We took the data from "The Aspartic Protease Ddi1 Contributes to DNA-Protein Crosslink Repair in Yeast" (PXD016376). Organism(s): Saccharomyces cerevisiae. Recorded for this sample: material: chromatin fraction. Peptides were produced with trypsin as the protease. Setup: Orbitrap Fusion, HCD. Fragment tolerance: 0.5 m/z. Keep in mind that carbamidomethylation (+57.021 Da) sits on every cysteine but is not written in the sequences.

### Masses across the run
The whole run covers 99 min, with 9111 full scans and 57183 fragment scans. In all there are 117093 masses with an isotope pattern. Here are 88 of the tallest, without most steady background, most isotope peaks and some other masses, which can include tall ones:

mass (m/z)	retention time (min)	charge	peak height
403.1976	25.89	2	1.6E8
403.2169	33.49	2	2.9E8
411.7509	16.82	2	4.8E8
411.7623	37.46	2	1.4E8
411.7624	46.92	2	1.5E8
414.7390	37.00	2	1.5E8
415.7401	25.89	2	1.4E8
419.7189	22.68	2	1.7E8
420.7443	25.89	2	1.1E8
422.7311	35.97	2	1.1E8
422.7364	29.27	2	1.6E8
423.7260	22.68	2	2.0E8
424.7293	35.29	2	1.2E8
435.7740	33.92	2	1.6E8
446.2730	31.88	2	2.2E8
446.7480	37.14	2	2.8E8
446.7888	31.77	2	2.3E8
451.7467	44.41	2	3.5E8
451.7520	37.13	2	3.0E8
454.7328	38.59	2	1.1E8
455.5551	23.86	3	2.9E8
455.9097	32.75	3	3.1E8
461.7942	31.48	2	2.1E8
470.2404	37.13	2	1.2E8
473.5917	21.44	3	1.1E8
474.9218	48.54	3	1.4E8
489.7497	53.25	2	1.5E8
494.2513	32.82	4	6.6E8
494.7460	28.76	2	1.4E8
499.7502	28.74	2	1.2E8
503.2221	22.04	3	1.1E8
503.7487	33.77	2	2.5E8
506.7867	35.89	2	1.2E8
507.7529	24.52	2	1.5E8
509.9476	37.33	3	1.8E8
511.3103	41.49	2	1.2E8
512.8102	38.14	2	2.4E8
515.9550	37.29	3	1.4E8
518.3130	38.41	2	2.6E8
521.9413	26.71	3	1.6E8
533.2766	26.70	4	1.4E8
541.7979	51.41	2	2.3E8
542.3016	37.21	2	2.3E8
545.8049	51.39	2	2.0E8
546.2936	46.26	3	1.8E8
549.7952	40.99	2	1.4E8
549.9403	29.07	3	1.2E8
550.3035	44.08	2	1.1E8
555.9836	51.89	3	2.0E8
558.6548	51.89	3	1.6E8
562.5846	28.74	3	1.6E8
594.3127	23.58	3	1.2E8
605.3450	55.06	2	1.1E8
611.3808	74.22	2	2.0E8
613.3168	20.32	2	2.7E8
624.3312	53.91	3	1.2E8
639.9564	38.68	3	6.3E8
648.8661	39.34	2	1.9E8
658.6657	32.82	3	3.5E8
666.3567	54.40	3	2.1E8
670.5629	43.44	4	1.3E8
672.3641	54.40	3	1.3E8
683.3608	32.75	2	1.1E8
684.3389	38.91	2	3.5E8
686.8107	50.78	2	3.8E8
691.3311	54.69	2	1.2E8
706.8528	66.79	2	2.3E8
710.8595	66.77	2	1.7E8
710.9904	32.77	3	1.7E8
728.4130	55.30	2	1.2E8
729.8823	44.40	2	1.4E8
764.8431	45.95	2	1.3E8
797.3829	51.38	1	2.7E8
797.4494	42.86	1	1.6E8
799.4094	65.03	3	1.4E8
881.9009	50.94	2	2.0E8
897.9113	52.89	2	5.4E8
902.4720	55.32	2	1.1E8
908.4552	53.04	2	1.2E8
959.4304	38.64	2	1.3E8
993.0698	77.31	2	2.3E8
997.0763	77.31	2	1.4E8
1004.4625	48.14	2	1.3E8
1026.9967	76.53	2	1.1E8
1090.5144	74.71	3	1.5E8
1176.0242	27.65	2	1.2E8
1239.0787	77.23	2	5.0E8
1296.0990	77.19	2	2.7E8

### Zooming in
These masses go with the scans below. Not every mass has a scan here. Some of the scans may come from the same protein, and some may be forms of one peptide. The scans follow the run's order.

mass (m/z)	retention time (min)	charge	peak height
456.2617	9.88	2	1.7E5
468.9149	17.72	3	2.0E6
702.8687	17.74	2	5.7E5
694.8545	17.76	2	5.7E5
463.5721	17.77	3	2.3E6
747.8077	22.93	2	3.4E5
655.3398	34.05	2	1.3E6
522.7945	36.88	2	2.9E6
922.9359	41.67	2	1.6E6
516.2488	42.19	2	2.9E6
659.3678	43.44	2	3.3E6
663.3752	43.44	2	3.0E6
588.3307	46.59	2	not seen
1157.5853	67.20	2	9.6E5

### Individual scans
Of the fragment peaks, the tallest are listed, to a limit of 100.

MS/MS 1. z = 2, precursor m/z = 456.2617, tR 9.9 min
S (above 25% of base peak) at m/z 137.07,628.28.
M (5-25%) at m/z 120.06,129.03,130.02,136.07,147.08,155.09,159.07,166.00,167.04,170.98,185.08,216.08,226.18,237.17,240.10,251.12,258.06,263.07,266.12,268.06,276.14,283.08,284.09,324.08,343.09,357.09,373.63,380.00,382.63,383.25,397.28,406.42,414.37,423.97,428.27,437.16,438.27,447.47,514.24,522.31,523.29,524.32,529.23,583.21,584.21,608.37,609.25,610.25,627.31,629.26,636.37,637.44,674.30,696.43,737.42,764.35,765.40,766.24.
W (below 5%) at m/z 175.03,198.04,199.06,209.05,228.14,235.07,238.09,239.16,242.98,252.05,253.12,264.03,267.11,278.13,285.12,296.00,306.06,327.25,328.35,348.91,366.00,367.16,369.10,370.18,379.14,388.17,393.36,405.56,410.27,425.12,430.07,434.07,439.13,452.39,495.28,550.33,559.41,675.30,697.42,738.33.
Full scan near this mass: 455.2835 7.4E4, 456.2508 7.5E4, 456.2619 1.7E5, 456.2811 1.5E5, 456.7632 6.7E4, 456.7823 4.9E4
Assignments:
mz,ion
155.09,y1+
226.18,y2+
327.25,y3+
529.23,y5+
628.28,y6+
764.35,y7+
284.09,b2+
383.25,b3+
137.07,y1-H2O+
610.25,y6-H2O+
266.12,b2-H2O+
447.47,p-H2O++
629.26,y6+ isotope
Top hit: FK(+8.01)VDSTAK(+8.01) 99%

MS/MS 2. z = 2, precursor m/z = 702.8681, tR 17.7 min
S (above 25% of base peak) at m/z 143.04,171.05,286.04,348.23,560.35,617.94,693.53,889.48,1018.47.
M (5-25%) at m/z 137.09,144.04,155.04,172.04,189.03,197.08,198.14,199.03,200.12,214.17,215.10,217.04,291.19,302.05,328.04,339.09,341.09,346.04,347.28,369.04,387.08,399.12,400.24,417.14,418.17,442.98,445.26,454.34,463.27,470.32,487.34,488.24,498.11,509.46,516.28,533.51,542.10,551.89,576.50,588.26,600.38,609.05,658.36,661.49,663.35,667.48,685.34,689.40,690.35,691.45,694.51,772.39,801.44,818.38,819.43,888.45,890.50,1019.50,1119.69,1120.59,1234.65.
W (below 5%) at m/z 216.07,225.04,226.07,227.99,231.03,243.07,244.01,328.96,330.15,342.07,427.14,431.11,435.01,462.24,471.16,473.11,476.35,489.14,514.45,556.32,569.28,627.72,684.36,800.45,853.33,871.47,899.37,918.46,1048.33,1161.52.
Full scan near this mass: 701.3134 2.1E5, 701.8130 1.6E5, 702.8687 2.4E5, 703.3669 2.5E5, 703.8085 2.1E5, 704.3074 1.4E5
Assignments:
mz,ion
155.04,y1+
291.19,y2+
348.23,y3+
463.27,y4+
576.50,y5+
690.35,y6+
818.38,y7+
889.48,y8+
1018.47,y9+
560.35,y10++
1234.65,y11+
617.94,y11++
667.48,y12++
171.05,b2+
286.04,b3+
387.08,b4+
516.28,b5+
137.09,y1-H2O+
330.15,y3-H2O+
800.45,y7-H2O+
871.47,y8-H2O+
369.04,b4-H2O+
498.11,b5-H2O+
569.28,b6-H2O+
143.04,a2+
488.24,a5+
691.45,y6+ isotope
819.43,y7+ isotope
890.50,y8+ isotope
1019.50,y9+ isotope
Top hit: AVDTEAQNIDGK(+8.01)K(+8.01) 99%

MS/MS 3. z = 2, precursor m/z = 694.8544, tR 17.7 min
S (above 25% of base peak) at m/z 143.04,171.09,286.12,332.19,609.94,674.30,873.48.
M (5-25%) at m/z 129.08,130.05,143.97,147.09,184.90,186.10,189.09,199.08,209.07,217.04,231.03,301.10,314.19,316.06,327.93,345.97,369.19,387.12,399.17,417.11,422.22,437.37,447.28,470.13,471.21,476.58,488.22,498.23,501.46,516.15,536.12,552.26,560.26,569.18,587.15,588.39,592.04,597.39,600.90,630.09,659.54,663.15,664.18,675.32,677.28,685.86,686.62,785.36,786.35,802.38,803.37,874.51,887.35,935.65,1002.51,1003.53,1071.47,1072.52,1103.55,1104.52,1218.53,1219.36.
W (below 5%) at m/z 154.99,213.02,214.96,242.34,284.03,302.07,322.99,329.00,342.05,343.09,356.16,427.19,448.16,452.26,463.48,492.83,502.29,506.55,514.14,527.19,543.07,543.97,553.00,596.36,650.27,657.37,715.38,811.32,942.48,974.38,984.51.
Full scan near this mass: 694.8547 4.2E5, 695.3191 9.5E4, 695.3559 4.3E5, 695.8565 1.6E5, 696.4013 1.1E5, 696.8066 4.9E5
Against scan 2, the neutral mass is about 16.03 Da lighter. The peaks in common include that scan's b2+, b3+, b4+ and b5+. Shifted by that mass: that scan's y3+ to 332.19, y4+ to 447.28, y5+ to 560.26, y6+ to 674.30, y7+ to 802.38.
Assignments:
mz,ion
147.09,y1+
332.19,y3+
447.28,y4+
560.26,y5+
674.30,y6+
802.38,y7+
873.48,y8+
1002.51,y9+
1103.55,y10+
552.26,y10++
1218.53,y11+
609.94,y11++
659.54,y12++
171.09,b2+
286.12,b3+
387.12,b4+
516.15,b5+
715.38,b7+
942.48,b9+
129.08,y1-H2O+
314.19,y3-H2O+
657.37,y6-NH3+
785.36,y7-NH3+
984.51,y9-H2O+
600.90,y11-H2O++
369.19,b4-H2O+
498.23,b5-H2O+
569.18,b6-H2O+
811.32,b8-H2O+
143.04,a2+
488.22,a5+
685.86,p-H2O++
448.16,y4+ isotope
675.32,y6+ isotope
803.37,y7+ isotope
874.51,y8+ isotope
1003.53,y9+ isotope
1104.52,y10+ isotope
1219.36,y11+ isotope
Top hit: AVDTEAQNIDGKK 99%

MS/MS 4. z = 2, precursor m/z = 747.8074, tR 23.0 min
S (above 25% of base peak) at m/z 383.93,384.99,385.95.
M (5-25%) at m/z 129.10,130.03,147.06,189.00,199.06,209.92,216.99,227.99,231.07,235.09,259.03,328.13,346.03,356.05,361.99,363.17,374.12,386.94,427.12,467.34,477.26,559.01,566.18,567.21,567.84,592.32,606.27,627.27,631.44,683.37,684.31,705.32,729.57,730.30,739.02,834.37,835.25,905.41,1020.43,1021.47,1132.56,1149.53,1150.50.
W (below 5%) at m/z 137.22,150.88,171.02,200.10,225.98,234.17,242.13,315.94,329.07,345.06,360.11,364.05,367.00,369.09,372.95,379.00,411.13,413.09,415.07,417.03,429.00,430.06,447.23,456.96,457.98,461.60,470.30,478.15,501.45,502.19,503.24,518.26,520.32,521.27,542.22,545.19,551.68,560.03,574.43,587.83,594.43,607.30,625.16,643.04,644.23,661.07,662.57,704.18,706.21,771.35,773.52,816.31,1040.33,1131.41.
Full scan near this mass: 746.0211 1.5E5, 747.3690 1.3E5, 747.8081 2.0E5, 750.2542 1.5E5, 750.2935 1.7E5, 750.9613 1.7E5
Assignments:
mz,ion
147.06,y1+
363.17,y3+
477.26,y4+
606.27,y5+
705.32,y6+
834.37,y7+
905.41,y8+
1020.43,y9+
1149.53,y10+
216.99,b2+
346.03,b3+
129.10,y1-H2O+
816.31,y7-H2O+
199.06,b2-H2O+
328.13,b3-H2O+
189.00,a2+
447.23,a4+
478.15,y4+ isotope
607.30,y5+ isotope
706.21,y6+ isotope
835.25,y7+ isotope
1021.47,y9+ isotope
1150.50,y10+ isotope
Top hit: DTEEDAEVENSEK 99%

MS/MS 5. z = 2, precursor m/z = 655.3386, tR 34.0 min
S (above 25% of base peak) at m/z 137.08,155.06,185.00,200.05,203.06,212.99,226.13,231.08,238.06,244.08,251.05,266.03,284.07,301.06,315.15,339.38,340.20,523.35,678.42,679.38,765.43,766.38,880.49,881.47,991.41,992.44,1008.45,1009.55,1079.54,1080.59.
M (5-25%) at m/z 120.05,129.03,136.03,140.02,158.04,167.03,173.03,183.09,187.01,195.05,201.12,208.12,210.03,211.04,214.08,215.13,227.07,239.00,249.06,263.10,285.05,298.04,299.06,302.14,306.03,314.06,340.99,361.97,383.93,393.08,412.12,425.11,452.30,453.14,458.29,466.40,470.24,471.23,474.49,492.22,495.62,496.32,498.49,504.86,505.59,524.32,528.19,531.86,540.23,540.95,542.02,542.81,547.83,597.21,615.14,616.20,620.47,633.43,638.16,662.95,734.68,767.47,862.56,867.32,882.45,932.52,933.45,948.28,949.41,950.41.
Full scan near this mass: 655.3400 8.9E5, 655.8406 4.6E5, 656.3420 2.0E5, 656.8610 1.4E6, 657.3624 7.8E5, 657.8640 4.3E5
Assignments:
mz,ion
155.06,y1+
226.13,y2+
452.30,y4+
678.42,y6+
765.43,y7+
880.49,y8+
1008.45,y9+
504.86,y9++
1079.54,y10+
540.23,y10++
231.08,b2+
302.14,b3+
137.08,y1-H2O+
208.12,y2-H2O+
212.99,b2-H2O+
284.07,b3-H2O+
412.12,b4-H2O+
528.19,b5-NH3+
203.06,a2+
679.38,y6+ isotope
766.38,y7+ isotope
Top hit: ETAQDSPELLAK(+8.01) 99%

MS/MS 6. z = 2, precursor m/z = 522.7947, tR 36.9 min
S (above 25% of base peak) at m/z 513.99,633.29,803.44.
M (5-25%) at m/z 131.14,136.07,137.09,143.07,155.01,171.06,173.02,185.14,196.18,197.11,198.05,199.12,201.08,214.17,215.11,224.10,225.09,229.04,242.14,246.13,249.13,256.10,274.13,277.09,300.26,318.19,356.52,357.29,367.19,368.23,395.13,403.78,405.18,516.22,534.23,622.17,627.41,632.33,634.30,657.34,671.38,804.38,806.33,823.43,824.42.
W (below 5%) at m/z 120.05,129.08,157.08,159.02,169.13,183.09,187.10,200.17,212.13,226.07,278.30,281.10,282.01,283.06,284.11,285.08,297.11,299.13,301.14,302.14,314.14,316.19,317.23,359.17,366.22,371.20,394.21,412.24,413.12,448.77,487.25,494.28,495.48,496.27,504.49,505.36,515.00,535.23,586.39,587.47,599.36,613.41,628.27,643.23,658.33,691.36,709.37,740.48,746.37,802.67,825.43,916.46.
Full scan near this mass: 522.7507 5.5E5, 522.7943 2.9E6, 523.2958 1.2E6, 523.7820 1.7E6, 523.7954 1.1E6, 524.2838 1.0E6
Assignments:
mz,ion
155.01,y1+
318.19,y2+
405.18,y3+
534.23,y4+
633.29,y5+
746.37,y6+
803.44,y7+
916.46,y8+
242.14,b2+
299.13,b3+
412.24,b4+
137.09,y1-H2O+
516.22,y4-H2O+
224.10,b2-H2O+
225.09,b2-NH3+
281.10,b3-H2O+
394.21,b4-H2O+
494.28,b5-NH3+
709.37,b7-H2O+
214.17,a2+
513.99,p-H2O++
136.07,immonium Y
535.23,y4+ isotope
634.30,y5+ isotope
804.38,y7+ isotope
Top hit: QLGIVESYK(+8.01) 99%

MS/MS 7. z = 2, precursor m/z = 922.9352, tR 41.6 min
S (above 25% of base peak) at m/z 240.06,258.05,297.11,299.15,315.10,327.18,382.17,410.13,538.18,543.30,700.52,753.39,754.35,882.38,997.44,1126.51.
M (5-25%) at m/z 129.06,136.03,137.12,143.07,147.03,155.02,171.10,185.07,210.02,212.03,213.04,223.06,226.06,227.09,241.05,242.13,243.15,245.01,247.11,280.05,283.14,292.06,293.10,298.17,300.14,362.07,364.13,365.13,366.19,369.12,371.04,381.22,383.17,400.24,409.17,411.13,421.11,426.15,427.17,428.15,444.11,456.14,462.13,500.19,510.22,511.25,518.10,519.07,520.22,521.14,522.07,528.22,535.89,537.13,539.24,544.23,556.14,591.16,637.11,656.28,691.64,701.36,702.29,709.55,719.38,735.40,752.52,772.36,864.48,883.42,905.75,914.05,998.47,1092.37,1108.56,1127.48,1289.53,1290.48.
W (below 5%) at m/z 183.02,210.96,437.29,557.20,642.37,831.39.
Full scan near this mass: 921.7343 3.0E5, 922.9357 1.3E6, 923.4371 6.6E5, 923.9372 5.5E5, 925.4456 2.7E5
Assignments:
mz,ion
155.02,y1+
226.06,y2+
327.18,y3+
456.14,y4+
543.30,y5+
656.28,y6+
753.39,y7+
882.38,y8+
997.44,y9+
1126.51,y10+
1289.53,y11+
258.05,b2+
315.10,b3+
428.15,b4+
556.14,b5+
719.38,b6+
1092.37,b9+
735.40,y7-H2O+
864.48,y8-H2O+
1108.56,y10-H2O+
240.06,b2-H2O+
297.11,b3-H2O+
410.13,b4-H2O+
538.18,b5-H2O+
831.39,b7-NH3+
400.24,a4+
528.22,a5+
914.05,p-H2O++
136.03,immonium Y
544.23,y5+ isotope
557.20,b5+ isotope
754.35,y7+ isotope
883.42,y8+ isotope
998.47,y9+ isotope
1127.48,y10+ isotope
1290.48,y11+ isotope
Top hit: EQGLQYEDEPLSETAK(+8.01) 99%

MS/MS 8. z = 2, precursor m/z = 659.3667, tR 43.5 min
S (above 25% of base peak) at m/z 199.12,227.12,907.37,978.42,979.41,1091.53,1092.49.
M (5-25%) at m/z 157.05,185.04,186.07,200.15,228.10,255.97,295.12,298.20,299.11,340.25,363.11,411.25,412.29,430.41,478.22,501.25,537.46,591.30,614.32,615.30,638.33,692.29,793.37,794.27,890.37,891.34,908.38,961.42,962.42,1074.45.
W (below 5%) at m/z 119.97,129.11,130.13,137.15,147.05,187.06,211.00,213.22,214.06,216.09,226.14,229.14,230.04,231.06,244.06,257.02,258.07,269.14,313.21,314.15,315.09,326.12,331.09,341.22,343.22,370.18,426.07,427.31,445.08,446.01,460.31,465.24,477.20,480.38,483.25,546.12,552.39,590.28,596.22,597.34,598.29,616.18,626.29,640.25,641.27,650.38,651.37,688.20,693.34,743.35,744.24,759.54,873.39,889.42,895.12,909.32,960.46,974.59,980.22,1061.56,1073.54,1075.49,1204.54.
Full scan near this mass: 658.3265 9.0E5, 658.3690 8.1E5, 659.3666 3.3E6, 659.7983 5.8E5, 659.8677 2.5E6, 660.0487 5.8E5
Assignments:
mz,ion
147.05,y1+
363.11,y3+
478.22,y4+
591.30,y5+
692.29,y6+
793.37,y7+
907.37,y8+
978.42,y9+
1091.53,y10+
1204.54,y11+
227.12,b2+
340.25,b3+
411.25,b4+
626.29,b6+
129.11,y1-H2O+
244.06,y2-H2O+
889.42,y8-H2O+
890.37,y8-NH3+
960.46,y9-H2O+
961.42,y9-NH3+
1073.54,y10-H2O+
1074.45,y10-NH3+
199.12,a2+
693.34,y6+ isotope
794.27,y7+ isotope
891.34,y8-NH3+ isotope
908.38,y8+ isotope
962.42,y9-NH3+ isotope
979.41,y9+ isotope
1075.49,y10-NH3+ isotope
1092.49,y10+ isotope
Top hit: ILIANTTLDTDK 99%

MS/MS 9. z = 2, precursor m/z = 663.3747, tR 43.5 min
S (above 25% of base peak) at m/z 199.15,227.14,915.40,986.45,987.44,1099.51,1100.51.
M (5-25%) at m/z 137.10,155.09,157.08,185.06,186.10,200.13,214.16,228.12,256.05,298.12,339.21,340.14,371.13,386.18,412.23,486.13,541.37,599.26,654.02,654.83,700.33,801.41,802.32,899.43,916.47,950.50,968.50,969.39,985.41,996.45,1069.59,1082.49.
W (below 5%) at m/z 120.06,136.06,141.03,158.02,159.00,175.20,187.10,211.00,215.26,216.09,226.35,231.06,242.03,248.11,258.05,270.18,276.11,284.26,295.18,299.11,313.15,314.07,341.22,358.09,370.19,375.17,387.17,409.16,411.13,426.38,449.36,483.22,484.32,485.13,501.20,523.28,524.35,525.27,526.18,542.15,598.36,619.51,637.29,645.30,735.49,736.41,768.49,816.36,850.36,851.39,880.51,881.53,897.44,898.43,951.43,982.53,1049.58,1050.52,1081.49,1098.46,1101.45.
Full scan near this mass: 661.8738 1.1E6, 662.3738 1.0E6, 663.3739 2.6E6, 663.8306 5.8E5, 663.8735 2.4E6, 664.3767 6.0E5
Against scan 8, the neutral mass is about 8.02 Da heavier. Recurring here: that scan's b2+ and b3+. Shifted by that mass: that scan's y1+ to 155.09, y3+ to 371.13, y4+ to 486.13, y5+ to 599.26, y6+ to 700.33.
Assignments:
mz,ion
155.09,y1+
270.18,y2+
371.13,y3+
486.13,y4+
599.26,y5+
700.33,y6+
801.41,y7+
915.40,y8+
986.45,y9+
1099.51,y10+
227.14,b2+
340.14,b3+
525.27,b5+
137.10,y1-H2O+
897.44,y8-H2O+
968.50,y9-H2O+
969.39,y9-NH3+
1081.49,y10-H2O+
1082.49,y10-NH3+
541.37,y10-H2O++
199.15,a2+
802.32,y7+ isotope
916.47,y8+ isotope
987.44,y9+ isotope
1100.51,y10+ isotope
Top hit: ILIANTTLDTDK(+8.01) 99%

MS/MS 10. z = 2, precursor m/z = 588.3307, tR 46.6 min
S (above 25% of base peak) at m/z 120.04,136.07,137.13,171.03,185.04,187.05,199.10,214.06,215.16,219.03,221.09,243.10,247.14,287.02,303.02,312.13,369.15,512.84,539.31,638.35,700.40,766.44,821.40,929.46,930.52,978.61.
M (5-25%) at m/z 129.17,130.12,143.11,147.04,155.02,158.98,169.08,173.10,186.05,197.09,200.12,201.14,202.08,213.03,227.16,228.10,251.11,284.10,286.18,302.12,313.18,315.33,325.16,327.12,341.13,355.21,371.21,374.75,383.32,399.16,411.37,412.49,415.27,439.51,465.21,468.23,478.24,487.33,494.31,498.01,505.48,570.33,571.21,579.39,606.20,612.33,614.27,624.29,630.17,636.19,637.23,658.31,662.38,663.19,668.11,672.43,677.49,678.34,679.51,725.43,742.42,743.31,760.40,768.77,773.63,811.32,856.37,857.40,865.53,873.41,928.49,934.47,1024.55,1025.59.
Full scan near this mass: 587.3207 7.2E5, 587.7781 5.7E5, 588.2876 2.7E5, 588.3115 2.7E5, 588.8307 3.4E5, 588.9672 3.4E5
Assignments:
mz,ion
155.02,y1+
302.12,y2+
415.27,y3+
700.40,y6+
929.46,y8+
247.14,b2+
662.38,b6+
137.13,y1-H2O+
856.37,b8-H2O+
857.40,b8-NH3+
219.03,a2+
579.39,p-H2O++
930.52,y8+ isotope
Top hit: FVTQGEVLFK(+8.01) 99%

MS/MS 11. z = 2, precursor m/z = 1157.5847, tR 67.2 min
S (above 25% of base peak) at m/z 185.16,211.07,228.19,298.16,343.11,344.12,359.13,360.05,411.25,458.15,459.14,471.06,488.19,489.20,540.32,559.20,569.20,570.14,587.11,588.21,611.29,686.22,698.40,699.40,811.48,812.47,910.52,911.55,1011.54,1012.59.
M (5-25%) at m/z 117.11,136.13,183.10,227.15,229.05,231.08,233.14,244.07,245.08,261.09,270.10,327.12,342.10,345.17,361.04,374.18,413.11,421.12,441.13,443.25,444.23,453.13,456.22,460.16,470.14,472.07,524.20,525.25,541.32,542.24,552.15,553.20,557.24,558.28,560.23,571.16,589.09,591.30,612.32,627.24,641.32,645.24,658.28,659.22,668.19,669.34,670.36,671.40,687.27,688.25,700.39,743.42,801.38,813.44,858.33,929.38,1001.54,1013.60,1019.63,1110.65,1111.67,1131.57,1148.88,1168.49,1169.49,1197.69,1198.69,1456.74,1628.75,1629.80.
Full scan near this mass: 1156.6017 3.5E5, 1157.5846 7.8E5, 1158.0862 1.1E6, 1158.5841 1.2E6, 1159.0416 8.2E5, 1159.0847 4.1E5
Assignments:
mz,ion
185.16,y1+
298.16,y2+
411.25,y3+
540.32,y4+
611.29,y5+
698.40,y6+
811.48,y7+
910.52,y8+
1011.54,y9+
1110.65,y10+
1197.69,y11+
1456.74,y14+
1628.75,y16+
228.19,b2+
343.11,b3+
458.15,b4+
587.11,b5+
686.22,b6+
743.42,b7+
858.33,b8+
211.07,b2-NH3+
441.13,b4-NH3+
569.20,b5-H2O+
570.14,b5-NH3+
668.19,b6-H2O+
559.20,a5+
658.28,a6+
588.21,b5+ isotope
612.32,y5+ isotope
699.40,y6+ isotope
812.47,y7+ isotope
911.55,y8+ isotope
1012.59,y9+ isotope
1198.69,y11+ isotope
1629.80,y16+ isotope
Top hit: VQDDEVGDGTTSVTVLSAELLR(+10.01) 99%

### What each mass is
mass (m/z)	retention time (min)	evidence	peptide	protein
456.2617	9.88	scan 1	FK(+8.01)VDSTAK(+8.01)	CCT2
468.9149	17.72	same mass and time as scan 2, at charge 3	AVDTEAQNIDGK(+8.01)K(+8.01)	CCT2
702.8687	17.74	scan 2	AVDTEAQNIDGK(+8.01)K(+8.01)	CCT2
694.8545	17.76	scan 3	AVDTEAQNIDGKK	CCT2
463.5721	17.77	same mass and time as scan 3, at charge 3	AVDTEAQNIDGKK	CCT2
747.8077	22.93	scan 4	DTEEDAEVENSEK	YFR016C
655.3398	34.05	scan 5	ETAQDSPELLAK(+8.01)	CBP3
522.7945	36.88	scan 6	QLGIVESYK(+8.01)	CCT2
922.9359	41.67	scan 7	EQGLQYEDEPLSETAK(+8.01)	CBP3
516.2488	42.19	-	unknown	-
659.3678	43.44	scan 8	ILIANTTLDTDK	CCT2
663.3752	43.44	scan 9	ILIANTTLDTDK(+8.01)	CCT2
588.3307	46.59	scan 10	FVTQGEVLFK(+8.01)	OSH3
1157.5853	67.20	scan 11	VQDDEVGDGTTSVTVLSAELLR(+10.01)	CCT2

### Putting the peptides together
- Scans 1, 2, 3, 6, 8, 9 and 11: 5 peptides of T-complex protein 1 subunit beta (CCT2, P39076). These scans cover residues 83-104, 231-242, 250-257, 414-426 and 484-492 of its 527 residues.
- Scans 5 and 7: 2 peptides of Protein CBP3, mitochondrial (CBP3, P21560). These scans cover residues 39-50 and 126-141 of its 335 residues.